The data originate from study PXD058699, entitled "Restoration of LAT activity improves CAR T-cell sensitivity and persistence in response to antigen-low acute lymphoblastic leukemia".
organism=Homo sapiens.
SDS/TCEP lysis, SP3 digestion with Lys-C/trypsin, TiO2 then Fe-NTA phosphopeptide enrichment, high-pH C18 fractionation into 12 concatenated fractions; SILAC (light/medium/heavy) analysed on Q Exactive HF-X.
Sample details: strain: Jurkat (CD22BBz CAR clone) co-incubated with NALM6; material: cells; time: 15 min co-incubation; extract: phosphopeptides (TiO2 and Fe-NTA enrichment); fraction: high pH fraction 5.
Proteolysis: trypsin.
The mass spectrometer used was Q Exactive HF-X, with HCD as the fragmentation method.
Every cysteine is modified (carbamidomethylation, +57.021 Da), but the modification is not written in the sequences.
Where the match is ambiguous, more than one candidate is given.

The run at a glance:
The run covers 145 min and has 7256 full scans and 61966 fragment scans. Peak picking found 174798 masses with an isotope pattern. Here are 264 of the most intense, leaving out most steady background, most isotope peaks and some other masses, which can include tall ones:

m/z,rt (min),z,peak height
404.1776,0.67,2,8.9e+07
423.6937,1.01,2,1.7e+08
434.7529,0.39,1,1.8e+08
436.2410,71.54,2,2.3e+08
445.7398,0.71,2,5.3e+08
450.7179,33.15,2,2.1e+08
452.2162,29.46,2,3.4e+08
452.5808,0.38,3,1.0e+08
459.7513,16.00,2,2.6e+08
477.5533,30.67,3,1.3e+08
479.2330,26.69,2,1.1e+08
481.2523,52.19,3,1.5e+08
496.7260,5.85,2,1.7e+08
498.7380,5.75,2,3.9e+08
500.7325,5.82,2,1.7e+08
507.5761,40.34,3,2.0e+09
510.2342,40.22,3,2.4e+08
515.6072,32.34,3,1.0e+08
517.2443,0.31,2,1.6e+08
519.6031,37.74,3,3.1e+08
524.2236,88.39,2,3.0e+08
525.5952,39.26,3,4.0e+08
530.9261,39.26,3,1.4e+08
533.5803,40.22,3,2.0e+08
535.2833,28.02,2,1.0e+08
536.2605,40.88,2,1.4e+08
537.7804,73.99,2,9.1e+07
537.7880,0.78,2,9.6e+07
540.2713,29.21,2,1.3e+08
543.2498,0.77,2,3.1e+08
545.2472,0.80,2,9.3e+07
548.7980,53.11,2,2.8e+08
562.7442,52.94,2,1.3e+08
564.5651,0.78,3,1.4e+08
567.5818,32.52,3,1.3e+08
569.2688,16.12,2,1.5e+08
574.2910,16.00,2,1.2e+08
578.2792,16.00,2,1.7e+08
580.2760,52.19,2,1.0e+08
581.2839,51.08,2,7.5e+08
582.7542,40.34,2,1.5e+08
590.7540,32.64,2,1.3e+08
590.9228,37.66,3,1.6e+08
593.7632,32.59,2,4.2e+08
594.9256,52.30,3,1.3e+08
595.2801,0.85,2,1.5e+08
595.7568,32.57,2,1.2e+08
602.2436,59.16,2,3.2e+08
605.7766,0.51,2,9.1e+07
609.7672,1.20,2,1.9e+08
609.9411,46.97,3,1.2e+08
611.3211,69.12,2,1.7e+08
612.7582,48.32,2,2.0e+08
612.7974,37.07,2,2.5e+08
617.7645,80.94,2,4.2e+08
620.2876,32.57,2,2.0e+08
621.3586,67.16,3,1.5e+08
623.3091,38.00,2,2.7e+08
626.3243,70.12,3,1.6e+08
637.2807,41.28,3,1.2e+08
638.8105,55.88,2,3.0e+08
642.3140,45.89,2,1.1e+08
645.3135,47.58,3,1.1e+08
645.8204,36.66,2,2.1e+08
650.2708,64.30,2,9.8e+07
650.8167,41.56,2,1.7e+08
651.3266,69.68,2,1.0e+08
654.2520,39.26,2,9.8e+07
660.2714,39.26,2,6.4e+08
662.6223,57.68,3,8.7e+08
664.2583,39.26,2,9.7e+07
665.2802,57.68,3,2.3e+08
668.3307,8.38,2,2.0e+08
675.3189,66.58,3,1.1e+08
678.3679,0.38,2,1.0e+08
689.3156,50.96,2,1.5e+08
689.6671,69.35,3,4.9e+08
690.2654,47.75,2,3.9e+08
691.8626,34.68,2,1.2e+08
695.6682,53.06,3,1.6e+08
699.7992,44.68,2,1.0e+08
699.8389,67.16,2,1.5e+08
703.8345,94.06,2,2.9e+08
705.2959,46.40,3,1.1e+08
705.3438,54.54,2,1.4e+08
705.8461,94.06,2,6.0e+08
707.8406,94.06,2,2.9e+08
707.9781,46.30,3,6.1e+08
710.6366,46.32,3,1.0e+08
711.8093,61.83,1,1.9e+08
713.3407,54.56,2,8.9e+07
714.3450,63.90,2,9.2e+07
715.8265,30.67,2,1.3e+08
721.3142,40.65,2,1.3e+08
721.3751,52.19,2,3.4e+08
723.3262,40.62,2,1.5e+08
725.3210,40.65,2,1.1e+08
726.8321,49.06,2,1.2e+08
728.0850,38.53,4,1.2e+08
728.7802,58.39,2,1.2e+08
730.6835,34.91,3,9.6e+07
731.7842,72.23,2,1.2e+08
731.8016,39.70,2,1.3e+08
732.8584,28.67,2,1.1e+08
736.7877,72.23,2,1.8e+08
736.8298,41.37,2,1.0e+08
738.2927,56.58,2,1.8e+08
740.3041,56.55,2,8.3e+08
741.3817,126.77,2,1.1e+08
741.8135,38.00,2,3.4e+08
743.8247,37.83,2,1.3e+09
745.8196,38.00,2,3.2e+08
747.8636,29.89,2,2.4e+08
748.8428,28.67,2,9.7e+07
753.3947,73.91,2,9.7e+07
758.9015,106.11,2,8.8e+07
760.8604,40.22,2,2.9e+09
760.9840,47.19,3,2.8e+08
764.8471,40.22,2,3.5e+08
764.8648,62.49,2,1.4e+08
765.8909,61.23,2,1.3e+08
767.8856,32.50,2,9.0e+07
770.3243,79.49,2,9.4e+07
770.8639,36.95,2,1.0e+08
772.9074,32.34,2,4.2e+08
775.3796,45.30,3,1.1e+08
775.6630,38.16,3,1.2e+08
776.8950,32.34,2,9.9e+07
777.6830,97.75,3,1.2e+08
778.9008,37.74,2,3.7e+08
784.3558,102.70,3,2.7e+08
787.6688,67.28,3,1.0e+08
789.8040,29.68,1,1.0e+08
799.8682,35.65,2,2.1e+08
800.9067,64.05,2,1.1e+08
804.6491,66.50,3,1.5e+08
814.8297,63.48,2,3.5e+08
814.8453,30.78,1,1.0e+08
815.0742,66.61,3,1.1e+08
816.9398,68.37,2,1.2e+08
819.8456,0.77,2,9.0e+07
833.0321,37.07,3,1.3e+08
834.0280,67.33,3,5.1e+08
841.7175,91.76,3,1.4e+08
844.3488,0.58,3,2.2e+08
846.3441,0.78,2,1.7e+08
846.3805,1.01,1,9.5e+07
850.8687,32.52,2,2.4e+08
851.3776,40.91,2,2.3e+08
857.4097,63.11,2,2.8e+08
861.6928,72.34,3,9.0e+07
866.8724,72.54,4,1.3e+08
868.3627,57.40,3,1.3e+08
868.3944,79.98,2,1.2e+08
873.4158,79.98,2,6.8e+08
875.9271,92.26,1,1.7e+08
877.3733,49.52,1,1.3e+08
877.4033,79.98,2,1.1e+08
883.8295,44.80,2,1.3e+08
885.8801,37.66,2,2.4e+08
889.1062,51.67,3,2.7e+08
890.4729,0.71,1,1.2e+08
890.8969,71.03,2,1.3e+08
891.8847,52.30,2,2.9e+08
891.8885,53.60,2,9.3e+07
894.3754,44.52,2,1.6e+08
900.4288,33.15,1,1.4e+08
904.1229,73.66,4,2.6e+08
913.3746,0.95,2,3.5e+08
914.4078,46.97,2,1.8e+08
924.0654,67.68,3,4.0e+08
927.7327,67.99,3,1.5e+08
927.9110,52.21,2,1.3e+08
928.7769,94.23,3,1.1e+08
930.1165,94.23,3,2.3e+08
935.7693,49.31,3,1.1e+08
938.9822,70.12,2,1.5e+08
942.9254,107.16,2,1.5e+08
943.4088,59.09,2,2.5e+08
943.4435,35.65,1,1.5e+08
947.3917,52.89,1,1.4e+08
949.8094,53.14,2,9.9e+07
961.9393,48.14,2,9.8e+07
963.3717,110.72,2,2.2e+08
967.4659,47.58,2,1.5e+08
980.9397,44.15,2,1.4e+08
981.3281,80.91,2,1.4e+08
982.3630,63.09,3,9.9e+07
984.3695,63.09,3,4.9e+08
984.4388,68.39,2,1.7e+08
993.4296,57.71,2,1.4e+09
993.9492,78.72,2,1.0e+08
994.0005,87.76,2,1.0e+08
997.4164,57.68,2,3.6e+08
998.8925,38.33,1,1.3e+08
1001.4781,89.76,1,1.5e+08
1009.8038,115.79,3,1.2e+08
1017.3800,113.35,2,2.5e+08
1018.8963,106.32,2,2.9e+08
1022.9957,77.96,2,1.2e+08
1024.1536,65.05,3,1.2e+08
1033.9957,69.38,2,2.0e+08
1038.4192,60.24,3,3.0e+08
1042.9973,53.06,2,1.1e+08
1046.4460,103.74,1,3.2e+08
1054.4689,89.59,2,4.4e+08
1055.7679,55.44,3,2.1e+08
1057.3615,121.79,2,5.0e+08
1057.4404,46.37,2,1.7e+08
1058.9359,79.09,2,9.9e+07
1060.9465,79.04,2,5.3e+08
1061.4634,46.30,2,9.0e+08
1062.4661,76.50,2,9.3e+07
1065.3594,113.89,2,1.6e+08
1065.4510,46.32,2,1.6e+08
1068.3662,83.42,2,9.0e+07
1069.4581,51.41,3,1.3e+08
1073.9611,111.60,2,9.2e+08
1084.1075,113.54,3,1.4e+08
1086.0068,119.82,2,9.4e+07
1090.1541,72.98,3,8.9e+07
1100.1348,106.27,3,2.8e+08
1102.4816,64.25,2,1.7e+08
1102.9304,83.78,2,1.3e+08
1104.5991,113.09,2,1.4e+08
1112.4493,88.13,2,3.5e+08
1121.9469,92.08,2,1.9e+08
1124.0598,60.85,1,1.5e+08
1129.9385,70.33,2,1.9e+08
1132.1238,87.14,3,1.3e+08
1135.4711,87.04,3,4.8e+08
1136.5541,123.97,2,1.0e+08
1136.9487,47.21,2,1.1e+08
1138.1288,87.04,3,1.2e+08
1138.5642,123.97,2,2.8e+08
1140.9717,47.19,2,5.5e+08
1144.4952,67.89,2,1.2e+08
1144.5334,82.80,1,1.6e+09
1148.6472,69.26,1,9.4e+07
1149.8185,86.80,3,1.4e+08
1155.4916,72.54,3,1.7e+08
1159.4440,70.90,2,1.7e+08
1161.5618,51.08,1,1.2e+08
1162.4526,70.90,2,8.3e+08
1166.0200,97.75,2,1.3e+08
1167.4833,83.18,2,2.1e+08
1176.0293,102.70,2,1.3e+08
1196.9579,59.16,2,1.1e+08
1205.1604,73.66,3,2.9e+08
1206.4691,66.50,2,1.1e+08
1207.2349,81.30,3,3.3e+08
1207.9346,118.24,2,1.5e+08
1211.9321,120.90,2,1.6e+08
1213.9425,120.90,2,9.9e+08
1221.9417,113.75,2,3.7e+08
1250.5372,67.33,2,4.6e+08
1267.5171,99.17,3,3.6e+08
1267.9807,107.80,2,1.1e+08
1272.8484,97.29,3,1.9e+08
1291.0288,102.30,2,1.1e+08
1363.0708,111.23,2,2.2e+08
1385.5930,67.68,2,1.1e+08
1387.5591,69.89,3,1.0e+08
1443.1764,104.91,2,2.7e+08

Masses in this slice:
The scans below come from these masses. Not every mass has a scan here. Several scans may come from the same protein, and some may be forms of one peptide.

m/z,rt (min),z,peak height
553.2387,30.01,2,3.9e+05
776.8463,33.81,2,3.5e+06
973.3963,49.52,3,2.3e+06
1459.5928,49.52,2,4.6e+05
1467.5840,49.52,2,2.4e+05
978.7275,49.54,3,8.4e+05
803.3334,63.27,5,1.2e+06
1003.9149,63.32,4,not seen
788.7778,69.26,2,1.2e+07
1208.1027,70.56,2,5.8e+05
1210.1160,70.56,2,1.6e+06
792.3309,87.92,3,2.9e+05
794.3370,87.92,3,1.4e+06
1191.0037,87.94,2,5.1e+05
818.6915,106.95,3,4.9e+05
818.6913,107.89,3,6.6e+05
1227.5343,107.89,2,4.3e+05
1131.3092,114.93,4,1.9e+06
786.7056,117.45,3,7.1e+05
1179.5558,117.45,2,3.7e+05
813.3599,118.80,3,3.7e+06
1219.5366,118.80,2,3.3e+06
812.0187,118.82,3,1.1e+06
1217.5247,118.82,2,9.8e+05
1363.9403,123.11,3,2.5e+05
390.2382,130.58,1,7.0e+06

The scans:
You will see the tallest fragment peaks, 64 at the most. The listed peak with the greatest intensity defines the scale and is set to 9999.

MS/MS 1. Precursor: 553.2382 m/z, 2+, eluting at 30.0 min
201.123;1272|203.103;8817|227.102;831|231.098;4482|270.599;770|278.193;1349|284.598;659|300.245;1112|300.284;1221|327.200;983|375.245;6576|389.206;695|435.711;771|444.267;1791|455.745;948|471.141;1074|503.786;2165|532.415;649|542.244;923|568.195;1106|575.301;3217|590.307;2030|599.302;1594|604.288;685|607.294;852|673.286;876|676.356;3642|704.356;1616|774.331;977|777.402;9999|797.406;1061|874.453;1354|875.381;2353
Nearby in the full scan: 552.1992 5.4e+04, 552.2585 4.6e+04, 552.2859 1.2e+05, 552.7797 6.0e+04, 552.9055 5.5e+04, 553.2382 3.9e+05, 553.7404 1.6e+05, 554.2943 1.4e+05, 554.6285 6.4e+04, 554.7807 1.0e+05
Peak labels: a2 (203.103), b2 (231.098), y2 (278.193), y3 (375.245), y7-H3PO4^2 (389.206), y4-H3PO4 (444.267), y4 (542.244), y5 (673.286), y6-H3PO4 (676.356), y6 (774.331), y7-H3PO4 (777.402), y7 (875.381)
Peptide: TETTMS(+79.97)PPR(+6.02)
Reliability: 99%
From: Zinc finger protein 646 (ZNF646, O15015)

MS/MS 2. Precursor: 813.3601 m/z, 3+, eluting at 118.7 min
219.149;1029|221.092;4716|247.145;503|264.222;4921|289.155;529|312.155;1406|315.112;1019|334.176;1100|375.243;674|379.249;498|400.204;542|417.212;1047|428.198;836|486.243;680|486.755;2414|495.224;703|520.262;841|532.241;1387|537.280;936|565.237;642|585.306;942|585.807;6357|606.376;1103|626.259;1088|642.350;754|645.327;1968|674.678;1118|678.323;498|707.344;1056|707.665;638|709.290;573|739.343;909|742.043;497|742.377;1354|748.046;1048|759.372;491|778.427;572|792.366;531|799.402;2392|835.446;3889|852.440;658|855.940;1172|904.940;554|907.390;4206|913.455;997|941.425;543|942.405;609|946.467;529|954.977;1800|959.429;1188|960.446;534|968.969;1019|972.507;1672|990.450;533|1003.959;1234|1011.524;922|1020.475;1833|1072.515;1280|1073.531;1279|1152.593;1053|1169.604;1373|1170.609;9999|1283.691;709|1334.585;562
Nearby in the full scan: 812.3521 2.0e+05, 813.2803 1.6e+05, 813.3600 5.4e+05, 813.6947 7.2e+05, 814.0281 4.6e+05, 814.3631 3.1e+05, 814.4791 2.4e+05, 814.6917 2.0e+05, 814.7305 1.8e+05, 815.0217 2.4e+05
Peak labels: b2 (221.092), y2 (264.222), b3 (334.176), y3 (379.249), b4-H3PO4 (417.212), y9^2 (486.755), b5-H3PO4 (532.241), y10^2 (537.280), internal-PTHGGD (565.237), y11^2 (585.807), y5 (606.376), y12^2 (642.350), b6-H3PO4 (645.327), y14-H3PO4^2 (742.377), b7-H3PO4 (759.372), y7 (778.427), y15-H3PO4^2 (799.402), y8 (835.446), y16-H3PO4^2 (855.940), y16^2 (904.940), y17-H3PO4^2 (913.455), y9 (972.507), y18-H3PO4^2 (1003.959), y11-H2O (1152.593), y11 (1170.609), y12 (1283.691)
Peptide: GYLT(+79.97)DLNS(+79.97)MIPTHGGDINDIK(+4.03)
Reliability: 99%
From: Pre-mRNA-processing factor 6 (PRPF6, O94906)

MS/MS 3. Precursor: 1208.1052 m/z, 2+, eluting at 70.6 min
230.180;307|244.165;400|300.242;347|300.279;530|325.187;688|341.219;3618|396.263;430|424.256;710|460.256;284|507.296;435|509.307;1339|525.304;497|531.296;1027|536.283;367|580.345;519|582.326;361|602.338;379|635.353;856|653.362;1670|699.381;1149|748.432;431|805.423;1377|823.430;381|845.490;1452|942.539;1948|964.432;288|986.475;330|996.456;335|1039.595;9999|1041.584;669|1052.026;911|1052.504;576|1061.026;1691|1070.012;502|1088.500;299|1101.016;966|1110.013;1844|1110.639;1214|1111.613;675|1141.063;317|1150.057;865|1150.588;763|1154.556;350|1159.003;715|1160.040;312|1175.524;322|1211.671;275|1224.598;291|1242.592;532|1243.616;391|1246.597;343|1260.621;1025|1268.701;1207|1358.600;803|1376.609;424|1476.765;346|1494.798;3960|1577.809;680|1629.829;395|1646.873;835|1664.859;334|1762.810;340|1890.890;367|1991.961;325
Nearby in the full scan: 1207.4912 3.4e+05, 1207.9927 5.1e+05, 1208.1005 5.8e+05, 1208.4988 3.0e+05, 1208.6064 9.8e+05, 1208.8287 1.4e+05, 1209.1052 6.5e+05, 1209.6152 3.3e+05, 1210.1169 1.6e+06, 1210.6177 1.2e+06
Peak labels: y2 (244.165), b4 (325.187), y3 (341.219), a5 (396.263), b5 (424.256), internal-PPPPA (460.256), b6-H2O (507.296), y5 (509.307), b6 (525.304), internal-PPPPAA (531.296), y6 (580.345), b7 (582.326), b8-H2O (635.353), b8 (653.362), y15^2 (699.381), y8 (748.432), b10-H3PO4 (823.430), y9 (845.490), y10 (942.539), y11 (1039.595), y12 (1110.639), y13 (1211.671), y14 (1268.701), b15-H2O (1358.600), b15 (1376.609), y16 (1494.798), y18-H3PO4 (1664.859), y20 (1890.890), y21 (1991.961)
Peptide: GPVAVTGAST(+79.97)PEGTAPPPPAAPAPPK
Reliability: 75%
Other possibilities: GPVAVTGAS(+79.97)TPEGTAPPPPAAPAPPK (prob. 25%)
The peaks do not settle the modification site.
From: Nonsense-mediated mRNA decay factor SMG9 (SMG9, Q9H0W8)

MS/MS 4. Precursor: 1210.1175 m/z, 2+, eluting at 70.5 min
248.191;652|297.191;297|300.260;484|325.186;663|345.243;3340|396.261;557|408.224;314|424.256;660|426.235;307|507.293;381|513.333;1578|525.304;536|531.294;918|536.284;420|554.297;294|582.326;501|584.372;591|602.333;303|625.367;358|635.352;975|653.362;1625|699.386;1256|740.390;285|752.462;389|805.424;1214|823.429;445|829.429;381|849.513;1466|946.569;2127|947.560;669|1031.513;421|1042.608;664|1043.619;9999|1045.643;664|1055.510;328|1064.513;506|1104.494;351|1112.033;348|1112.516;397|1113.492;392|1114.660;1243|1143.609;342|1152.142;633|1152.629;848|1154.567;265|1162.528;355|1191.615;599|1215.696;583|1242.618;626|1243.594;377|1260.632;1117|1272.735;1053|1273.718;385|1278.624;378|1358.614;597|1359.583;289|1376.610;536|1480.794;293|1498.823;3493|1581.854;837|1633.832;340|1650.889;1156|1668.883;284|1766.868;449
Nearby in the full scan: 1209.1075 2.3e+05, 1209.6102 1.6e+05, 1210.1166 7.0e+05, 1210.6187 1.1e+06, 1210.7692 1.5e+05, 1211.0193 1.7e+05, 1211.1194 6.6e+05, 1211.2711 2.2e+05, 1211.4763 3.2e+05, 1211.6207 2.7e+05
Peak labels: y2 (248.191), a4 (297.191), b4 (325.186), y3 (345.243), a5 (396.261), internal-PAAPA (408.224), b5 (424.256), b6-H2O (507.293), y5 (513.333), b6 (525.304), internal-PPPPAA (531.294), b7 (582.326), y6 (584.372), a8 (625.367), b8-H2O (635.352), b8 (653.362), b9 (740.390), y8 (752.462), b10-H3PO4 (823.429), y9 (849.513), y10 (946.569), y11 (1043.619), y12 (1114.660), y13 (1215.696), y14 (1272.735), b15-H3PO4 (1278.624), b15 (1376.610), y16 (1498.823), y17-H3PO4 (1581.854), y18-H3PO4 (1668.883), y18 (1766.868)
Peptide: GPVAVTGAST(+79.97)PEGTAPPPPAAPAPPK(+4.03)
Reliability: 98%
From: Nonsense-mediated mRNA decay factor SMG9 (SMG9, Q9H0W8)

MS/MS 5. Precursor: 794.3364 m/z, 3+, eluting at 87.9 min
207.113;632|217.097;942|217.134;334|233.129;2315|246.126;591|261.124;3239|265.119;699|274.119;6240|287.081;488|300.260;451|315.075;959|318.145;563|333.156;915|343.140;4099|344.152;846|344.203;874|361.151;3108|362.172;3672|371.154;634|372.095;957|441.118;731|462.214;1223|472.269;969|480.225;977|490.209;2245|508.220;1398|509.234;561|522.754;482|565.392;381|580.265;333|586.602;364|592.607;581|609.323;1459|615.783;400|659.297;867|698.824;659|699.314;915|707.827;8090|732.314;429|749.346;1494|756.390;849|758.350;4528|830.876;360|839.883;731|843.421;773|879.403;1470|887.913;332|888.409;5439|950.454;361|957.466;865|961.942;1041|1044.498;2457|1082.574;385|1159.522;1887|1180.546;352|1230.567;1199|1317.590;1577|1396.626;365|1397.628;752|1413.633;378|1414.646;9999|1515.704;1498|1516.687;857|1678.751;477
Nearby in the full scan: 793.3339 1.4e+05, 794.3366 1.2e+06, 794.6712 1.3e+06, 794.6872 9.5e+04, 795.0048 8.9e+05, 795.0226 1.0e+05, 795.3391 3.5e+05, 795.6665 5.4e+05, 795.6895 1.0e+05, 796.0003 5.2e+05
Peak labels: b2-H3PO4 (217.097), internal-PY-CO (233.129), internal-PY (261.124), internal-YT (265.119), b3-H3PO4 (274.119), a2 (287.081), b2 (315.075), y2 (344.203), b4-H3PO4 (361.151), internal-PYT (362.172), internal-PSAD (371.154), b3 (372.095), b4-H2O (441.118), b5-H3PO4 (508.220), y8^2 (522.754), y9^2 (580.265), y4 (609.323), y10^2 (615.783), y11^2 (659.297), y12-H2O^2 (698.824), y12-NH3^2 (699.314), y12^2 (707.827), y13-H2O^2 (749.346), y5 (756.390), y13^2 (758.350), y14-H2O^2 (830.876), y14^2 (839.883), y6 (843.421), y15-H2O^2 (879.403), y15^2 (888.409), y7 (957.466), y16^2 (961.942), y8 (1044.498), y9 (1159.522), y10 (1230.567), y11 (1317.590), y12-H2O (1396.626), y12-NH3 (1397.628), y12 (1414.646), y13 (1515.704), y14 (1678.751)
Peptide: S(+79.97)FGSFPYTPSADSNSFHQYR(+6.02)
Reliability: 99%
From: Bridge-like lipid transfer protein family member 1 (BLTP1, Q2LD37)

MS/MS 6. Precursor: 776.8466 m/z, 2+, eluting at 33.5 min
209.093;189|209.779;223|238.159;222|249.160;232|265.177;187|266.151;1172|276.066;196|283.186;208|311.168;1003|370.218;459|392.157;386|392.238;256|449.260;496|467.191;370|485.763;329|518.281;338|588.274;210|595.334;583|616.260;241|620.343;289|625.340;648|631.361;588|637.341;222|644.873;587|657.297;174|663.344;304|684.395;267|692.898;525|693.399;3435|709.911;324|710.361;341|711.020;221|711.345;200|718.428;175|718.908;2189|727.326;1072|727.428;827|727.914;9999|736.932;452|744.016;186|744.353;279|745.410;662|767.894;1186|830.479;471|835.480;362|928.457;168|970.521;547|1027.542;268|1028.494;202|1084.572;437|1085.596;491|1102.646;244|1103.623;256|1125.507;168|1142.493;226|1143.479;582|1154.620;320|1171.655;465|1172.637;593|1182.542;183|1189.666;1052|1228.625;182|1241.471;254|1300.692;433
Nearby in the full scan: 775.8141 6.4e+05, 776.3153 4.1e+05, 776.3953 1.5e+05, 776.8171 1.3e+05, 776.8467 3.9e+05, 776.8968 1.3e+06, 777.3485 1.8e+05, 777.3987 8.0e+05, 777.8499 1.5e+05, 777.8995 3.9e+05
Peak labels: b2-H2O (209.093), y2 (238.159), y4 (392.238), y5 (449.260), b6-H2O (467.191), y10-H3PO4^2 (485.763), y6-H3PO4 (518.281), y6 (616.260), y7-H3PO4 (631.361), y15-H3PO4^2 (663.344), y7-H2O (711.345), y8-H3PO4 (745.410), y10-H3PO4 (970.521), y11-H3PO4 (1027.542), y12-H3PO4 (1084.572), y11 (1125.507), y12 (1182.542), y14-H3PO4 (1228.625), b13-NH3 (1241.471)
Peptide: EPGSGGPQNLS(+79.97)GPGGR(+6.02)
Reliability: 90%
From: Nonsense-mediated mRNA decay factor SMG9 (SMG9, Q9H0W8)

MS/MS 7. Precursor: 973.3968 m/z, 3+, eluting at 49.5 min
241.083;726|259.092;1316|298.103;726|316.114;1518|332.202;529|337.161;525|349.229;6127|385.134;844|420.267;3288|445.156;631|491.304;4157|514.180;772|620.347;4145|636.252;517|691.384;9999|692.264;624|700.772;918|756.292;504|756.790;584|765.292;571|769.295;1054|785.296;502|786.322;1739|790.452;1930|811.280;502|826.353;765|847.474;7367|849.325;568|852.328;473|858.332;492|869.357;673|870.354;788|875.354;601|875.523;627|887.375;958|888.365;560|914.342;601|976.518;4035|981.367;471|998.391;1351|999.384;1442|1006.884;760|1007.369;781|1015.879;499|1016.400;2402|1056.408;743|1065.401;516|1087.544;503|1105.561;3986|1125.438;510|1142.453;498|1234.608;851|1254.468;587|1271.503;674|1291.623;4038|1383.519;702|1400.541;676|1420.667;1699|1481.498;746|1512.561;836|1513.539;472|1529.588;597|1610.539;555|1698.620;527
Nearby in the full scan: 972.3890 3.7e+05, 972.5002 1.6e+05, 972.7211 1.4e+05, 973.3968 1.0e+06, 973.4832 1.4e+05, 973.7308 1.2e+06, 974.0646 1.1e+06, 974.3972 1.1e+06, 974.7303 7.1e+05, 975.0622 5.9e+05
Peak labels: internal-EE-H2O (241.083), internal-EE (259.092), internal-EEG-H2O (298.103), internal-EEG (316.114), y3-NH3 (332.202), b3 (337.161), y3 (349.229), y4 (420.267), internal-EEEG (445.156), y5 (491.304), y6 (620.347), b13-H3PO4^2 (636.252), y7 (691.384), b14-H3PO4^2 (700.772), b15-H3PO4^2 (765.292), b8-NH3 (769.295), b8 (786.322), y8 (790.452), y9 (847.474), b17-H3PO4^2 (858.332), b9-H2O (869.357), b9 (887.375), y10 (976.518), b10-NH3 (999.384), b20-H3PO4^2 (1015.879), b11-NH3 (1056.408), y11-H2O (1087.544), y11 (1105.561), b12-H3PO4 (1142.453), y12 (1234.608), b13-H3PO4 (1271.503), y13 (1291.623), b14-H3PO4 (1400.541), y14 (1420.667), b14-NH3 (1481.498), b15-H3PO4 (1529.588), b15-NH3 (1610.539)
Peptide: QAHSSSGMTEGS(+79.97)EEEGEEEGVAEAAPAR(+6.02)
Reliability: 99%
From: Zinc finger protein 646 (ZNF646, O15015)

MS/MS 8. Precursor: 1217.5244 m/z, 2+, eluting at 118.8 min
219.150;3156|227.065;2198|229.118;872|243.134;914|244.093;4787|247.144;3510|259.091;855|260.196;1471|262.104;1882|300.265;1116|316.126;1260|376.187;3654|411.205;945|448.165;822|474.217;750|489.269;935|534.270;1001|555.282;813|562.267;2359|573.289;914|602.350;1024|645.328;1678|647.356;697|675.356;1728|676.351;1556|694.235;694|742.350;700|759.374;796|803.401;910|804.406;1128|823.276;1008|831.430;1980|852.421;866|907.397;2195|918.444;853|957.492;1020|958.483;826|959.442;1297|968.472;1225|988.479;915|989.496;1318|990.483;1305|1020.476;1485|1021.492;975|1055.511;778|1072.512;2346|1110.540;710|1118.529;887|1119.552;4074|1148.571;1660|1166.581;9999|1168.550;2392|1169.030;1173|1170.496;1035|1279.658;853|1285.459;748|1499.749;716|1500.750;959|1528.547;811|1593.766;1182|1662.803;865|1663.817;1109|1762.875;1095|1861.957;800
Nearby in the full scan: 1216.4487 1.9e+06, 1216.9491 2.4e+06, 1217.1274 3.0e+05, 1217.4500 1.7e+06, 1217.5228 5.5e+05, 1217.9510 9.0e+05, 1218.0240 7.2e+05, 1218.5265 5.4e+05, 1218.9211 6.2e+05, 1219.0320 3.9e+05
Against scan 2, the neutral mass is about 4.02 Da lighter. Moved by the same mass: scan 2's y2 to 260.196, y5 to 602.350, y8 to 831.430, y9 to 968.472, y11 to 1166.581.
Peak labels: y2 (260.196), y4 (489.269), y5 (602.350), b6-H3PO4 (645.328), b7-H3PO4 (759.374), y8 (831.430), y9 (968.472), y11-H2O (1148.571), y11 (1166.581), precursor-H3PO4^2 (1168.550), b10-H3PO4 (1170.496), y12 (1279.658), y15-H3PO4 (1593.766)
Peptide: GYLT(+79.97)DLNS(+79.97)MIPTHGGDINDIK
Reliability: 90%
From: Pre-mRNA-processing factor 6 (PRPF6, O94906)

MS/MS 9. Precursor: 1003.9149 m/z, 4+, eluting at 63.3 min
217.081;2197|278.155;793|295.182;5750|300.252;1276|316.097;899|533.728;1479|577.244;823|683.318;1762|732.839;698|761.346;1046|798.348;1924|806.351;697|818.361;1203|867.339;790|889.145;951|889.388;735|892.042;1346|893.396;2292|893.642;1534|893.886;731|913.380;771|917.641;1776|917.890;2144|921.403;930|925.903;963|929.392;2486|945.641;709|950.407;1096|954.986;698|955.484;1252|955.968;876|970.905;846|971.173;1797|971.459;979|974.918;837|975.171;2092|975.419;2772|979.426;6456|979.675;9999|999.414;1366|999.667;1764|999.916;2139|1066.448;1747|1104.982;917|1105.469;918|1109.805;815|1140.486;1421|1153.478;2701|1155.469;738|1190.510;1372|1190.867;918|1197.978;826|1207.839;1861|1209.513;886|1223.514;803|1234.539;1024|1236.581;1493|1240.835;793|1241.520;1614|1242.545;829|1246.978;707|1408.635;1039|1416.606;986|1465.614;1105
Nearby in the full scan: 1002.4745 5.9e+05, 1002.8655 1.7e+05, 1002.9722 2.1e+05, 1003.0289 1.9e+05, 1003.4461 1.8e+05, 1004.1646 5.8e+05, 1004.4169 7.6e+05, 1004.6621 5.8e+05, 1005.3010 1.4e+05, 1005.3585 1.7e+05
Peak labels: b2 (217.081), y2-NH3 (278.155), y2 (295.182), y8^2 (533.728), y9^2 (577.244), y5 (683.318), y12^2 (732.839), y13^2 (761.346), y6 (798.348), y21^3 (806.351), y14^2 (818.361), b14^2 (867.339), y23^3 (892.042), y31^4 (917.641), y31^4+i (917.890), y7 (929.392), precursor-H3PO4^4 (979.426), precursor-H3PO4^4+i (979.675), precursor-H2O^4 (999.414), precursor-NH3^4 (999.667), precursor-NH3^4+i (999.916), y8 (1066.448), y19^2 (1104.982), y20^2 (1140.486), y9 (1153.478), b26-NH3^2 (1465.614)
Peptide: SEEPEDSVHR(+6.02)S(+79.97)PCHAGDCQLNGPTLSHMDSWDNR(+6.02)
Reliability: 70%
Other possibilities: SEEPEDS(+79.97)VHR(+6.02)SPCHAGDCQLNGPTLSHMDSWDNR(+6.02) (prob. 20%); another sequence or form (prob. 10%)
The peaks do not settle the modification site.
From: Zinc finger protein 646 (ZNF646, O15015)

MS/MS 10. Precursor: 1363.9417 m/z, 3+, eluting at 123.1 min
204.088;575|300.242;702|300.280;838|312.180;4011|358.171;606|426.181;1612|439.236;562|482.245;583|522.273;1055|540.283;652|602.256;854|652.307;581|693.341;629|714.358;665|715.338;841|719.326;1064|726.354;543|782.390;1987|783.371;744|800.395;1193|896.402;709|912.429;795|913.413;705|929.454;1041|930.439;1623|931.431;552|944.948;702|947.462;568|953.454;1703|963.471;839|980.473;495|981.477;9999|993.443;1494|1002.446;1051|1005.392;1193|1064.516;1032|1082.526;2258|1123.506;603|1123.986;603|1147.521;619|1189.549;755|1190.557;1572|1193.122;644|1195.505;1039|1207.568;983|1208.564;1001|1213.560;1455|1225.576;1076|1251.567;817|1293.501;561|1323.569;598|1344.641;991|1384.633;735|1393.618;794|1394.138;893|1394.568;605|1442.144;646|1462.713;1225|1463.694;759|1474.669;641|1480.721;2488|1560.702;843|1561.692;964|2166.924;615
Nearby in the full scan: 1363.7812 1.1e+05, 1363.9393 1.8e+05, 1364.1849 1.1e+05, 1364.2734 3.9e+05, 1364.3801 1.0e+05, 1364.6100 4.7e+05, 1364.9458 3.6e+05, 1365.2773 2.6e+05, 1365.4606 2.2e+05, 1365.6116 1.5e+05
Peak labels: y2 (312.180), b3 (358.171), y9-H2O^2 (482.245), y4-H2O (522.273), y4 (540.283), b6-NH3 (602.256), y5-NH3 (652.307), b7-H2O (714.358), b7-NH3 (715.338), y6 (726.354), y15-H3PO4^2 (782.390), b9-H2O (929.454), b9-NH3 (930.439), b9 (947.462), y19-H3PO4^2 (953.454), y9-H2O (963.471), y9 (981.477), y19-H2O^2 (993.443), y19^2 (1002.446), y10-H2O (1064.516), y10 (1082.526), y21-H2O^2 (1123.506), y21-NH3^2 (1123.986), b11-H2O (1189.549), b11-NH3 (1190.557), b11 (1207.568), b11+i (1208.564), y11 (1213.560), b13-NH3 (1344.641), y26^2 (1393.618), y27^2 (1442.144), y14-H2O (1462.713), y14-NH3 (1463.694), y28-H3PO4^2 (1474.669), y14 (1480.721), y20 (2166.924)
Peptide: QTQFGGLNTPYPGGLNT(+79.97)PYPGGMT(+79.97)PGLMTPGTGELDMR(+6.02)
Reliability: 80%
Other possibilities: QTQFGGLNTPYPGGLNTPY(+79.97)PGGMT(+79.97)PGLMTPGTGELDMR(+6.02) (prob. 5%)
The peaks do not settle the modification site.
From: Pre-mRNA-processing factor 6 (PRPF6, O94906)

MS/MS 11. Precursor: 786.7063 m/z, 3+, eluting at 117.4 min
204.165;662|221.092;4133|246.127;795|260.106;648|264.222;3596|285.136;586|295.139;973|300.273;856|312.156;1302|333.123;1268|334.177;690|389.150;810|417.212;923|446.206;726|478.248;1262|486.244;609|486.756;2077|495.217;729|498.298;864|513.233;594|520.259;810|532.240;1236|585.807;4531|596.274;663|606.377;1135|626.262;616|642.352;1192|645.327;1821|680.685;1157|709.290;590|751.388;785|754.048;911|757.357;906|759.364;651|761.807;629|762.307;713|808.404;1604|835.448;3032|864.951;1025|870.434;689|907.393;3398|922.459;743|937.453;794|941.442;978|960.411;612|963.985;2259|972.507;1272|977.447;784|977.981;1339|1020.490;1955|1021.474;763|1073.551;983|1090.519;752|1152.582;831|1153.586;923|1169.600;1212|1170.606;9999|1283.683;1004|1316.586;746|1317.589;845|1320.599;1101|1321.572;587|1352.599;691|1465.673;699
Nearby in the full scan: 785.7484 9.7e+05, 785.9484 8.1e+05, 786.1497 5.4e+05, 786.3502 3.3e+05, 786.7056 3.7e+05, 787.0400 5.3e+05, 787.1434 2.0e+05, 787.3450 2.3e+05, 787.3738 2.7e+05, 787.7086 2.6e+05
Against scan 2, the neutral mass is about 79.96 Da lighter. The peaks in common include that scan's y5, y8, y9, y9^2, y11, y11^2, y12 and y12^2. Shifted by that mass, divided by the ion's charge: that scan's y16^2 to 864.951.
Peak labels: b2 (221.092), y2 (264.222), internal-NSM (333.123), b3 (334.177), b4-H3PO4 (417.212), internal-LNSM (446.206), y9-NH3^2 (478.248), y9^2 (486.756), b5-H3PO4 (532.240), y11^2 (585.807), y5 (606.377), y12^2 (642.352), b6-H3PO4 (645.327), y14^2 (751.388), precursor-H3PO4^3 (754.048), b7-H3PO4 (759.364), y15^2 (808.404), y8 (835.448), y16^2 (864.951), y17^2 (922.459), b18-H3PO4^2 (941.442), y18-H3PO4^2 (963.985), y9 (972.507), b9-H3PO4 (977.447), y10 (1073.551), b10-H3PO4 (1090.519), y11-NH3 (1153.586), y11 (1170.606), y12 (1283.683)
Peptide: GYLT(+79.97)DLNSMIPTHGGDINDIK(+4.03)
Reliability: 99%
From: Pre-mRNA-processing factor 6 (PRPF6, O94906)

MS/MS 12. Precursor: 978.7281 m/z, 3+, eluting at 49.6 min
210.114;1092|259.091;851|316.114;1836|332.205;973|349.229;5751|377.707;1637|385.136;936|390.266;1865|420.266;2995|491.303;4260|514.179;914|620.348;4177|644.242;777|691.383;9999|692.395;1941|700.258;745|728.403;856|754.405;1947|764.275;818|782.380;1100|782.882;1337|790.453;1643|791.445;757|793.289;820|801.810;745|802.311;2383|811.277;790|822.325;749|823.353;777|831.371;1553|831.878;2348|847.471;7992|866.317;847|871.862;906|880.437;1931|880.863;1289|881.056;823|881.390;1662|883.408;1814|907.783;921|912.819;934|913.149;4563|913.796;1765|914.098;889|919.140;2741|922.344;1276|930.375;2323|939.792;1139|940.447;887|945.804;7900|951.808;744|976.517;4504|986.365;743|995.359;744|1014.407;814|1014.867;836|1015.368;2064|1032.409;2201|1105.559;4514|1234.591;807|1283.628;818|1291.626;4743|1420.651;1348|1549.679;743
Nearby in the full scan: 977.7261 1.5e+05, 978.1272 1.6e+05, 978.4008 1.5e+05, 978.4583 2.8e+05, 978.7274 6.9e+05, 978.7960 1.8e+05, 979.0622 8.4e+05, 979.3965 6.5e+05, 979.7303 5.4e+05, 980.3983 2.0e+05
Relative to scan 7, the neutral mass is about 15.99 Da heavier. The peaks in common include scan 7's y7, y8, y9, y10, y11, y12, y13 and y14. Shifted by that mass: that scan's b8 to 802.311.
Peak labels: internal-EE (259.091), internal-EEG (316.114), y3-NH3 (332.205), y3 (349.229), y4 (420.266), y5 (491.303), y6 (620.348), b13-H3PO4^2 (644.242), y7 (691.383), y8 (790.453), b16-H3PO4^2 (801.810), b8 (802.311), y16-NH3^2 (831.371), y16-NH3^2+i (831.878), y9 (847.471), b17-H3PO4^2 (866.317), y10 (976.517), b19-H3PO4^2 (995.359), b10-NH3 (1015.368), b10 (1032.409), y11 (1105.559), y12 (1234.591), y13 (1291.626), y14 (1420.651)
Peptide: QAHSSSGM(+15.99)TEGS(+79.97)EEEGEEEGVAEAAPAR(+6.02)
Reliability: 90%
From: Zinc finger protein 646 (ZNF646, O15015)

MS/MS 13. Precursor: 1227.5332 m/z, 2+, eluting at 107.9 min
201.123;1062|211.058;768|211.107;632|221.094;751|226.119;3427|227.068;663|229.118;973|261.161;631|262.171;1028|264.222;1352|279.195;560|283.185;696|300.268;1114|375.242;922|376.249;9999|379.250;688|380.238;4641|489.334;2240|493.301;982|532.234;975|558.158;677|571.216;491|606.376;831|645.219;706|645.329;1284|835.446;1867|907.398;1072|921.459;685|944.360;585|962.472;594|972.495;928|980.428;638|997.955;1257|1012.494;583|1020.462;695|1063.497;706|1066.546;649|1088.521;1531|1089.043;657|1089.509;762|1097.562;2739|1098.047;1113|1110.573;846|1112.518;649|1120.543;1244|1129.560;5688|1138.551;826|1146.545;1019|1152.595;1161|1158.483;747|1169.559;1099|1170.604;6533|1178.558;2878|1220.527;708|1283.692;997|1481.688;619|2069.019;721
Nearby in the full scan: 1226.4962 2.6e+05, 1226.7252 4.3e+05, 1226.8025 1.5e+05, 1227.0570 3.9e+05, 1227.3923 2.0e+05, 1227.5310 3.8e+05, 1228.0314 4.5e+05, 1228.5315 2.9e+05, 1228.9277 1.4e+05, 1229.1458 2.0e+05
Compared with scan 2, the neutral mass is about 15.99 Da heavier. Shared peaks include scan 2's b2, y2, y3, y5, y8, y9, y11 and y12.
Peak labels: b2 (221.094), y2 (264.222), y3 (379.250), b5-H3PO4 (532.234), y5 (606.376), b6-H3PO4 (645.329), y8 (835.446), y17-H3PO4^2 (921.459), y9 (972.495), y11-H2O (1152.595), y11 (1170.604), precursor-H3PO4^2 (1178.558), y12 (1283.692)
Peptide: GYLT(+79.97)DLNS(+79.97)M(+15.99)IPTHGGDINDIK(+4.03)
Reliability: 99%
From: Pre-mRNA-processing factor 6 (PRPF6, O94906)

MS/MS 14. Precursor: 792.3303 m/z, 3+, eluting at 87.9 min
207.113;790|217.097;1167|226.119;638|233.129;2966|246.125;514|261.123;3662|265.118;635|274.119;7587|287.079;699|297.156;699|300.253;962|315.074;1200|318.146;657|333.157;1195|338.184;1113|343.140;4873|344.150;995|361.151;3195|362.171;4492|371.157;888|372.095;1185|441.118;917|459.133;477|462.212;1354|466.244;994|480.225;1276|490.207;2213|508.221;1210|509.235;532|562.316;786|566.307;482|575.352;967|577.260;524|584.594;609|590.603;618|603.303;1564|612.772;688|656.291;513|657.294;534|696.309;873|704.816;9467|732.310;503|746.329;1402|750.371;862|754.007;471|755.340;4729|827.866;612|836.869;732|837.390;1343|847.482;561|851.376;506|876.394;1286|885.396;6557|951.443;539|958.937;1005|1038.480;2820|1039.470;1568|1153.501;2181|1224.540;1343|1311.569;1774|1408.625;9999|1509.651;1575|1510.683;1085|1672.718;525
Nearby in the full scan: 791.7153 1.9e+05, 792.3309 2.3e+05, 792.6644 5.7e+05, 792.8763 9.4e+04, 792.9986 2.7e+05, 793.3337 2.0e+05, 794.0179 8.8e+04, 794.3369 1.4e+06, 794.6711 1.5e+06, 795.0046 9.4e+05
Against scan 5, the neutral mass is about 6.02 Da lighter. Shared peaks include scan 5's b2 and b3. Shifted by that mass: scan 5's y2 to 338.184, y4 to 603.303, y5 to 750.371, y6 to 837.390, y7 to 951.443.
Peak labels: b2-H3PO4 (217.097), internal-PY-CO (233.129), internal-PY (261.123), internal-YT (265.118), b3-H3PO4 (274.119), a2 (287.079), b2 (315.074), y2 (338.184), b4-H3PO4 (361.151), internal-PYT (362.171), internal-PSAD (371.157), b3 (372.095), b4-H2O (441.118), b4 (459.133), y3 (466.244), b5-H3PO4 (508.221), y9^2 (577.260), y4 (603.303), y10^2 (612.772), y11^2 (656.291), y12-NH3^2 (696.309), y12^2 (704.816), y13-H2O^2 (746.329), y5 (750.371), y13^2 (755.340), y14-H2O^2 (827.866), y14^2 (836.869), y6 (837.390), y15-H2O^2 (876.394), y15^2 (885.396), y7 (951.443), y16^2 (958.937), y8 (1038.480), y9 (1153.501), y10 (1224.540), y11 (1311.569), y12 (1408.625), y13 (1509.651), y14 (1672.718)
Peptide: S(+79.97)FGSFPYTPSADSNSFHQYR
Reliability: 99%
From: Bridge-like lipid transfer protein family member 1 (BLTP1, Q2LD37)

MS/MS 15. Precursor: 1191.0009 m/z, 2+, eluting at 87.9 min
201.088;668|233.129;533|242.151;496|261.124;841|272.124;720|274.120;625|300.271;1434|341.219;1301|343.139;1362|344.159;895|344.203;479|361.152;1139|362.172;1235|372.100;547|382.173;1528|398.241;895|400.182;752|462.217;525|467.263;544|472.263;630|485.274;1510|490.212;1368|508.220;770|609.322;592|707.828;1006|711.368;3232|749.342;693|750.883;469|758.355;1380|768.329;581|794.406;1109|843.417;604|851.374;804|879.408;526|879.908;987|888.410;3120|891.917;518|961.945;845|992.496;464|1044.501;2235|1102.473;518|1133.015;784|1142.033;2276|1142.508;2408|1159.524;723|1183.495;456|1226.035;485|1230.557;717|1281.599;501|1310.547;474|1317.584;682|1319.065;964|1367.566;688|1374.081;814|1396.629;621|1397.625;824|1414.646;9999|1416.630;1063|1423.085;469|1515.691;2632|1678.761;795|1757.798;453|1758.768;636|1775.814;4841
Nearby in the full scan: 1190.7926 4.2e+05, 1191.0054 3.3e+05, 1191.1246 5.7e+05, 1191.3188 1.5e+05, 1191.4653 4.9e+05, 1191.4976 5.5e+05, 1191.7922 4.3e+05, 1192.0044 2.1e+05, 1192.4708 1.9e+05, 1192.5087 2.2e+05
Same neutral mass as scan 5, in a different charge state and at about the same time. Shared peaks include that scan's y11, y12, y12^2, y13, y13^2, y14, y15^2 and y16^2.
Peak labels: internal-PY-CO (233.129), internal-PY (261.124), b3-H3PO4 (274.120), internal-PYT-H2O (344.159), y2 (344.203), b4-H3PO4 (361.152), internal-PYT (362.172), b3 (372.100), y3 (472.263), b5-H3PO4 (508.220), y4 (609.322), y12^2 (707.828), y13-H2O^2 (749.342), y13^2 (758.355), b7-H3PO4 (768.329), y6 (843.417), y15-H2O^2 (879.408), y15-NH3^2 (879.908), y15^2 (888.410), y16^2 (961.945), y8 (1044.501), y9-NH3 (1142.508), y9 (1159.524), y10 (1230.557), y11 (1317.584), y12-H2O (1396.629), y12-NH3 (1397.625), y12 (1414.646), y13 (1515.691), y14 (1678.761), y15-H2O (1757.798), y15-NH3 (1758.768), y15 (1775.814)
Peptide: S(+79.97)FGSFPYTPSADSNSFHQYR(+6.02)
Reliability: 85%
Other possibilities: SFGS(+79.97)FPYTPSADSNSFHQYR(+6.02) (prob. 10%)
The peaks do not settle the modification site.
From: Bridge-like lipid transfer protein family member 1 (BLTP1, Q2LD37)

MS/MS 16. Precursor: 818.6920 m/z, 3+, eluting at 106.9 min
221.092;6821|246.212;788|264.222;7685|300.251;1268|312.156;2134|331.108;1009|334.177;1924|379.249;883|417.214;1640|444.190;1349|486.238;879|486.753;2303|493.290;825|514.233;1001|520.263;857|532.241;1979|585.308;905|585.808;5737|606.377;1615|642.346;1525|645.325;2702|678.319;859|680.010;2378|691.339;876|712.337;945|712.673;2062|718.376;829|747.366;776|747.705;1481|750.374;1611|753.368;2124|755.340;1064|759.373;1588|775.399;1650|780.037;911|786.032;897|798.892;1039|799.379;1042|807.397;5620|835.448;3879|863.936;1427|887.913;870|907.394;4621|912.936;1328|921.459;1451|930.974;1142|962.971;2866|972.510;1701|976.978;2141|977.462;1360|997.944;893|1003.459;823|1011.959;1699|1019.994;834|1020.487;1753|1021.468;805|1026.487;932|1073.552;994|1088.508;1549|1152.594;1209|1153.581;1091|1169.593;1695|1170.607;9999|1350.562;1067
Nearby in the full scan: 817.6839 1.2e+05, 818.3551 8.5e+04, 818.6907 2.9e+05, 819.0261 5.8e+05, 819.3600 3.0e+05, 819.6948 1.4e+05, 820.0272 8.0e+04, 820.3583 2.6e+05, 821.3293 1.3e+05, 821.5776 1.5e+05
Same neutral mass as scan 13, at another charge. Recurring here: that scan's b2, y2, y3, y5, y8, y9 and y11.
Peak labels: b2 (221.092), y2-H2O (246.212), y2 (264.222), b3 (334.177), y3 (379.249), b4-H3PO4 (417.214), y9^2 (486.753), y4 (493.290), b5-H3PO4 (532.241), y11^2 (585.808), y5 (606.377), y12^2 (642.346), b6-H3PO4 (645.325), y14-H3PO4^2 (750.374), b7-H3PO4 (759.373), precursor-H3PO4^3 (786.032), y15-H3PO4^2 (807.397), y8 (835.448), y16-H3PO4^2 (863.936), y16^2 (912.936), y17-H3PO4^2 (921.459), y9 (972.510), y18-H3PO4^2 (1011.959), y10 (1073.552), y11-H2O (1152.594), y11-NH3 (1153.581), y11 (1170.607)
Peptide: GYLT(+79.97)DLNS(+79.97)M(+15.99)IPTHGGDINDIK(+4.03)
Reliability: 99%
From: Pre-mRNA-processing factor 6 (PRPF6, O94906)

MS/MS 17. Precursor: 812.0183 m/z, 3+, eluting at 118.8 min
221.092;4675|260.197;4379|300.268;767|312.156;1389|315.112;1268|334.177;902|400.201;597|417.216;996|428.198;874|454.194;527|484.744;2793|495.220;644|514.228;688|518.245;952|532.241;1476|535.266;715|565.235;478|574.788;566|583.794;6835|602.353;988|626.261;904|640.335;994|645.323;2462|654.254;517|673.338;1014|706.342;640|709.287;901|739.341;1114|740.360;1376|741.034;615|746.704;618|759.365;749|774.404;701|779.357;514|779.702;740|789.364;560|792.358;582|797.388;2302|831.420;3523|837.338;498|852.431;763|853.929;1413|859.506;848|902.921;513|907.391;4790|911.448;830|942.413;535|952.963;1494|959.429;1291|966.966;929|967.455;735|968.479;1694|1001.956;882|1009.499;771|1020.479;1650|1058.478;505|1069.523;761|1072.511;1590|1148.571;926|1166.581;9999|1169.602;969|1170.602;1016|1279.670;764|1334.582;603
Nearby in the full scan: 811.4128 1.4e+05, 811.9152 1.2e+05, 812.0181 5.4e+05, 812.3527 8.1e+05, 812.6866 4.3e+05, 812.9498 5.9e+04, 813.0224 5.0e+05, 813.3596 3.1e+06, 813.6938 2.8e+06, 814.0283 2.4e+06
The same neutral mass as scan 8, in a different charge state and at about the same time. The peaks in common include that scan's y2, y5, y8, y9, y11 and y12.
Peak labels: b2 (221.092), y2 (260.197), b3 (334.177), b4-H3PO4 (417.216), y9^2 (484.744), b5-H3PO4 (532.241), y10^2 (535.266), internal-PTHGGD (565.235), y11-H2O^2 (574.788), y11^2 (583.794), y5 (602.353), y12^2 (640.335), b6-H3PO4 (645.323), y14-H3PO4^2 (740.360), b7-H3PO4 (759.365), y7 (774.404), precursor-H3PO4^3 (779.357), y14^2 (789.364), y15-H3PO4^2 (797.388), y8 (831.420), y16-H3PO4^2 (853.929), y16^2 (902.921), y17-H3PO4^2 (911.448), y9 (968.479), y18-H3PO4^2 (1001.956), y10 (1069.523), y11-H2O (1148.571), y11 (1166.581), y12 (1279.670)
Peptide: GYLT(+79.97)DLNS(+79.97)MIPTHGGDINDIK
Reliability: 99%
From: Pre-mRNA-processing factor 6 (PRPF6, O94906)

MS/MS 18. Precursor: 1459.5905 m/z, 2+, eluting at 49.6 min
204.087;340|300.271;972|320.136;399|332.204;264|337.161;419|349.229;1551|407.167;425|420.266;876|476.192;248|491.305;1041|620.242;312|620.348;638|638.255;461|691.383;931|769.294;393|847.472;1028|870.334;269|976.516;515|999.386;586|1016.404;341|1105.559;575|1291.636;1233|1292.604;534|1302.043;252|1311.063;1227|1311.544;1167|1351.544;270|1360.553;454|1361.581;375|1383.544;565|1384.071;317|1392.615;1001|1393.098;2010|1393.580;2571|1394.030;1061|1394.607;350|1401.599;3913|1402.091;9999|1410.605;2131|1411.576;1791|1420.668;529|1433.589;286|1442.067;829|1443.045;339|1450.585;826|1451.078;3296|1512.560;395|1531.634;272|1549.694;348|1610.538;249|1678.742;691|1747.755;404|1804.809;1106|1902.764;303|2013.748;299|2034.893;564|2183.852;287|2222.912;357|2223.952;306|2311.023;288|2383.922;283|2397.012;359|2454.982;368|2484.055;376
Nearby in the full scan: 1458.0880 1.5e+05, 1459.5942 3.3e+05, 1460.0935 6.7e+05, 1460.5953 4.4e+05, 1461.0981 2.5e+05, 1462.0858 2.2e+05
The same neutral mass as scan 7, at another charge and at about the same time. The peaks in common include that scan's y5, y6, y7, y9, y10, y11, y13 and y14.
Peak labels: b3-NH3 (320.136), y3-NH3 (332.204), b3 (337.161), y3 (349.229), b4-NH3 (407.167), y4 (420.266), y5 (491.305), y6 (620.348), b7-NH3 (638.255), y7 (691.383), b8-NH3 (769.294), y9 (847.472), b9-NH3 (870.334), y10 (976.516), b10-NH3 (999.386), b10 (1016.404), y11 (1105.559), y13 (1291.636), y26-H3PO4^2 (1311.063), y26-NH3^2 (1351.544), precursor-H3PO4^2 (1410.605), y14 (1420.668), precursor-H2O^2 (1450.585), precursor-NH3^2 (1451.078), y15 (1549.694), b15-NH3 (1610.538), y16 (1678.742), y17-H3PO4 (1747.755), y18-H3PO4 (1804.809), y18 (1902.764), y20-H3PO4 (2034.893), y22-H3PO4 (2222.912), y24-H3PO4 (2397.012), y25-H3PO4 (2484.055)
Peptide: QAHSSSGMTEGS(+79.97)EEEGEEEGVAEAAPAR(+6.02)
Reliability: 99%
From: Zinc finger protein 646 (ZNF646, O15015)

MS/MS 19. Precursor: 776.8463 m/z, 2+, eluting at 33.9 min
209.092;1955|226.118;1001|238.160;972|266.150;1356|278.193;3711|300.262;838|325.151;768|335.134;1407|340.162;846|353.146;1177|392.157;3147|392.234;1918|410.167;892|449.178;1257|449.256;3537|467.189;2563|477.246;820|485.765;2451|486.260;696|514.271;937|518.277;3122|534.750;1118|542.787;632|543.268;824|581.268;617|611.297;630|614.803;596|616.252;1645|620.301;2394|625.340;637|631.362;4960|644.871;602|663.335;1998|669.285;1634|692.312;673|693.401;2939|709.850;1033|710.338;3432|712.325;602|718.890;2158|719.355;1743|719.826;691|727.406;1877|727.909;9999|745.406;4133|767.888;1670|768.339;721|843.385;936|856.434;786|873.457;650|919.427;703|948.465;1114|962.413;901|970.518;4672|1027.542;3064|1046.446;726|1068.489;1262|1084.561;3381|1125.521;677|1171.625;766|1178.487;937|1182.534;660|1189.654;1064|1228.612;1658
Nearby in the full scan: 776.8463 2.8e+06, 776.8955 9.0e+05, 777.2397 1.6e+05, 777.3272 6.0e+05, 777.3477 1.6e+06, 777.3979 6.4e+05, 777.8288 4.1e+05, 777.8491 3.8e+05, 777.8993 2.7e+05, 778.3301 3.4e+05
Same precursor as scan 6 and at about the same time. Recurring here: scan 6's y2, y4, y5, y6, y11 and y12.
Peak labels: b2-H2O (209.092), internal-PQ (226.118), y2 (238.160), internal-PQN (340.162), b4-H2O (353.146), y4 (392.234), b5-H2O (410.167), y5 (449.256), b6-H2O (467.189), y10-H3PO4^2 (485.765), y11-H3PO4^2 (514.271), y6-H3PO4 (518.277), y10^2 (534.750), y12-H3PO4^2 (542.787), y14-H3PO4^2 (614.803), y6 (616.252), y7-H3PO4 (631.362), y15-H3PO4^2 (663.335), y15^2 (712.325), y8-H3PO4 (745.406), precursor-NH3^2 (768.339), y8 (843.385), y9-H3PO4 (873.457), b10-H2O (919.427), y10-H3PO4 (970.518), y11-H3PO4 (1027.542), y10 (1068.489), y12-H3PO4 (1084.561), y11 (1125.521), y12 (1182.534), y14-H3PO4 (1228.612)
Peptide: EPGSGGPQNLS(+79.97)GPGGR(+6.02)
Reliability: 99%
From: Nonsense-mediated mRNA decay factor SMG9 (SMG9, Q9H0W8)

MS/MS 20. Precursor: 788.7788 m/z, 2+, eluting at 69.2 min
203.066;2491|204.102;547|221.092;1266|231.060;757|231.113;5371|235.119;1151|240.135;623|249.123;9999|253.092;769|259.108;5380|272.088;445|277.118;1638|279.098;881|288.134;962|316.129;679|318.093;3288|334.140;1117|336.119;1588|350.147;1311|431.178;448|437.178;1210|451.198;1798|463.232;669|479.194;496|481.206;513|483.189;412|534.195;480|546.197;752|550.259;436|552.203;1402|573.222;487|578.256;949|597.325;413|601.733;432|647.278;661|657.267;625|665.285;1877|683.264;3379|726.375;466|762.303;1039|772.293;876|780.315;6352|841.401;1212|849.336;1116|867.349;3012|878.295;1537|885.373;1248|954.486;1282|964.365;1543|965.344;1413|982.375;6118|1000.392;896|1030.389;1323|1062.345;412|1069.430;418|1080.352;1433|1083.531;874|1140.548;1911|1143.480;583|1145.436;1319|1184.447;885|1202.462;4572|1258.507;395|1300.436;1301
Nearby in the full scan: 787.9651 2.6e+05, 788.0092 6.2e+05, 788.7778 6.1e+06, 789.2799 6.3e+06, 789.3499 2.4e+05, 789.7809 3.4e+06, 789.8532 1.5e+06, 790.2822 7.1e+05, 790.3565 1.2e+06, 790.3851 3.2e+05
Peak labels: y2-H3PO4 (203.066), internal-GY (221.092), internal-PH (235.119), a2 (249.123), internal-HD (253.092), b2-H2O (259.108), b2 (277.118), internal-YD (279.098), b3-H2O (316.129), y3-H3PO4 (318.093), b3 (334.140), internal-GYD (336.119), internal-PHD (350.147), y4-H3PO4 (431.178), internal-DSPH (437.178), internal-PHDL (463.232), b4-H2O (479.194), internal-HDLD (481.206), internal-FGYD (483.189), y10-H3PO4^2 (573.222), internal-PHDLD (578.256), y11-H3PO4^2 (601.733), y6-H3PO4 (683.264), y7-H3PO4 (780.315), y8-H3PO4 (867.349), y7 (878.295), y9-H3PO4 (982.375), b9-H2O (1030.389), y9-H2O (1062.345), y9 (1080.352), b10-H2O (1143.480), y10-H3PO4 (1145.436), y11-H3PO4 (1202.462), b11-H2O (1258.507), y11 (1300.436)
Peptide: EFGYDSPHDLDS(+79.97)D
Reliability: 99%
From: Probable RNA polymerase II nuclear localization protein SLC7A6OS (SLC7A6OS, Q96CW6)

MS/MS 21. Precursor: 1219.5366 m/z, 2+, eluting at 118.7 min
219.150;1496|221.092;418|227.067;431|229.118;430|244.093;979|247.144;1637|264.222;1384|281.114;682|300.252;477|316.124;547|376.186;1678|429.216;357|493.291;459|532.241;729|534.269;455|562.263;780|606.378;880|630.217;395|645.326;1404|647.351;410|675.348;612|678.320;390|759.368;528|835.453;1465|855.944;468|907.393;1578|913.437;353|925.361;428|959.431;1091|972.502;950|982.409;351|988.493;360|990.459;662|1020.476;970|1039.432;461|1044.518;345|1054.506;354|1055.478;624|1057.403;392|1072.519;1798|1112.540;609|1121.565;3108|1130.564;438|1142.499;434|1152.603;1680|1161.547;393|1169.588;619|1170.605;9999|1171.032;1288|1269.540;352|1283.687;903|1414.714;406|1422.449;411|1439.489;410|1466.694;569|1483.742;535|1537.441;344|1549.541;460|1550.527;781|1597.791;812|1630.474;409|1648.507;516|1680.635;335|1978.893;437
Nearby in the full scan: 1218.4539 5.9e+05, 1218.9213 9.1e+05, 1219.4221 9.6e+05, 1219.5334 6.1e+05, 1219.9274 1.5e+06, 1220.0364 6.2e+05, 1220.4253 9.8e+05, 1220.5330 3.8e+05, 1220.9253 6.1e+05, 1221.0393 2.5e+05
The same neutral mass as scan 2, at another charge and at about the same time. Recurring here: scan 2's b2, y2, y5, y8, y9, y11 and y12.
Peak labels: b2 (221.092), internal-DL (229.118), y2 (264.222), y4 (493.291), b5-H3PO4 (532.241), y5 (606.378), b5 (630.217), b6-H3PO4 (645.326), b7-H3PO4 (759.368), y8 (835.453), y16-H3PO4^2 (855.944), y9 (972.502), b9-H3PO4 (1057.403), y11-H2O (1152.603), y11 (1170.605), y12 (1283.687), y14-H3PO4 (1483.742), y15-H3PO4 (1597.791)
Peptide: GYLT(+79.97)DLNS(+79.97)MIPTHGGDINDIK(+4.03)
Reliability: 99%
From: Pre-mRNA-processing factor 6 (PRPF6, O94906)

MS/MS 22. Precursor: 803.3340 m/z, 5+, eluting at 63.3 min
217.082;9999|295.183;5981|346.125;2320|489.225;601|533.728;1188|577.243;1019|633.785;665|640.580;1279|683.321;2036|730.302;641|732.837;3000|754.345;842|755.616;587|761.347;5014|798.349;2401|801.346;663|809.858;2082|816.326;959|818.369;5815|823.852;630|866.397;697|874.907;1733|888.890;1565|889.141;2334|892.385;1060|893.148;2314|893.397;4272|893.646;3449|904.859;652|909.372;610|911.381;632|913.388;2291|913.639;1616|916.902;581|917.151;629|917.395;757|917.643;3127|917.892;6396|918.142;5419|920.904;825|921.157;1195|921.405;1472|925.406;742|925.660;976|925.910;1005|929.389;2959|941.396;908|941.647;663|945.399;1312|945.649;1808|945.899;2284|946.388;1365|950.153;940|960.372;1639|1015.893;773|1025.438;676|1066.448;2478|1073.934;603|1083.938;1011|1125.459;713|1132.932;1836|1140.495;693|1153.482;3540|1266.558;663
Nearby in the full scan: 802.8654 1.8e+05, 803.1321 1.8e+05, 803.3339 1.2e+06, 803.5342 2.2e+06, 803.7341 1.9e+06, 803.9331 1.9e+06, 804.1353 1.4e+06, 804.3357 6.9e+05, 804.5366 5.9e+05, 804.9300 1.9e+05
Peak labels: b2 (217.082), y2 (295.183), b3 (346.125), y8^2 (533.728), y9^2 (577.243), y10^2 (633.785), y5 (683.321), y12^2 (732.837), b19^3 (755.616), y13^2 (761.347), y6 (798.349), y14-NH3^2 (809.858), y14^2 (818.369), y15-NH3^2 (866.397), y15^2 (874.907), y7-H2O (911.381), y7 (929.389), y8 (1066.448), b19-H3PO4^2 (1083.938), b19^2 (1132.932), y20^2 (1140.495), y9 (1153.482), y10 (1266.558)
Peptide: SEEPEDSVHR(+6.02)S(+79.97)PCHAGDCQLNGPTLSHMDSWDNR(+6.02)
Reliability: 70%
Other possibilities: SEEPEDS(+79.97)VHR(+6.02)SPCHAGDCQLNGPTLSHMDSWDNR(+6.02) (prob. 20%)
The peaks do not settle the modification site.
From: Zinc finger protein 646 (ZNF646, O15015)

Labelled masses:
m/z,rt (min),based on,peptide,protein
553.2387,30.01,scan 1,TETTMS(+79.97)PPR(+6.02),ZNF646
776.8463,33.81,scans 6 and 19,EPGSGGPQNLS(+79.97)GPGGR(+6.02),SMG9
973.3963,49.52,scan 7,QAHSSSGMTEGS(+79.97)EEEGEEEGVAEAAPAR(+6.02),ZNF646
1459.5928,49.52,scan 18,QAHSSSGMTEGS(+79.97)EEEGEEEGVAEAAPAR(+6.02),ZNF646
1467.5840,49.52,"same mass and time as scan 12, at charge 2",QAHSSSGM(+15.99)TEGS(+79.97)EEEGEEEGVAEAAPAR(+6.02),ZNF646
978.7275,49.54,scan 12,QAHSSSGM(+15.99)TEGS(+79.97)EEEGEEEGVAEAAPAR(+6.02),ZNF646
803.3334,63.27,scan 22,SEEPEDSVHR(+6.02)S(+79.97)PCHAGDCQLNGPTLSHMDSWDNR(+6.02) (site uncertain),ZNF646
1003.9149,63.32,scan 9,SEEPEDSVHR(+6.02)S(+79.97)PCHAGDCQLNGPTLSHMDSWDNR(+6.02) (site uncertain),ZNF646
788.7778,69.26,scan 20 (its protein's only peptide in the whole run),EFGYDSPHDLDS(+79.97)D,SLC7A6OS (rests on one peptide)
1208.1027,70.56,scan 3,GPVAVTGAST(+79.97)PEGTAPPPPAAPAPPK (site uncertain),SMG9
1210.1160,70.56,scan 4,GPVAVTGAST(+79.97)PEGTAPPPPAAPAPPK(+4.03),SMG9
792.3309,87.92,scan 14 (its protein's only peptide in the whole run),S(+79.97)FGSFPYTPSADSNSFHQYR,BLTP1 (rests on one peptide)
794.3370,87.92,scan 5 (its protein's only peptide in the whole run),S(+79.97)FGSFPYTPSADSNSFHQYR(+6.02),BLTP1 (rests on one peptide)
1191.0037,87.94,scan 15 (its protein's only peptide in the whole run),S(+79.97)FGSFPYTPSADSNSFHQYR(+6.02) (site uncertain),BLTP1 (rests on one peptide)
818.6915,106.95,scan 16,GYLT(+79.97)DLNS(+79.97)M(+15.99)IPTHGGDINDIK(+4.03),PRPF6
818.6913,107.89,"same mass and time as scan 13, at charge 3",GYLT(+79.97)DLNS(+79.97)M(+15.99)IPTHGGDINDIK(+4.03),PRPF6
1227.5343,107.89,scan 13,GYLT(+79.97)DLNS(+79.97)M(+15.99)IPTHGGDINDIK(+4.03),PRPF6
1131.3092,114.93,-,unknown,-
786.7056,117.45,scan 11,GYLT(+79.97)DLNSMIPTHGGDINDIK(+4.03),PRPF6
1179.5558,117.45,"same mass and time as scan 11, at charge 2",GYLT(+79.97)DLNSMIPTHGGDINDIK(+4.03),PRPF6
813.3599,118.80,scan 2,GYLT(+79.97)DLNS(+79.97)MIPTHGGDINDIK(+4.03),PRPF6
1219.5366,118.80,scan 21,GYLT(+79.97)DLNS(+79.97)MIPTHGGDINDIK(+4.03),PRPF6
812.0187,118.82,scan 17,GYLT(+79.97)DLNS(+79.97)MIPTHGGDINDIK,PRPF6
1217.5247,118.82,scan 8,GYLT(+79.97)DLNS(+79.97)MIPTHGGDINDIK,PRPF6
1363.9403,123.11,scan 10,QTQFGGLNTPYPGGLNT(+79.97)PYPGGMT(+79.97)PGLMTPGTGELDMR(+6.02) (site uncertain),PRPF6
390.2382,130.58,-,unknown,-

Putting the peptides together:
- Scans 1, 7, 9, 12, 18 and 22: 3 peptides of Zinc finger protein 646 (ZNF646, O15015). These scans cover residues 607-615, 902-929 and 1486-1519 of its 1832 residues.
- Scans 2, 8, 10, 11, 13, 16, 17 and 21: 2 peptides of Pre-mRNA-processing factor 6 (PRPF6, O94906). These scans cover residues 204-241 and 272-292 of its 941 residues.
- Scans 3, 4, 6 and 19: 2 peptides of Nonsense-mediated mRNA decay factor SMG9 (SMG9, Q9H0W8). These scans cover residues 22-37 and 109-134 of its 520 residues.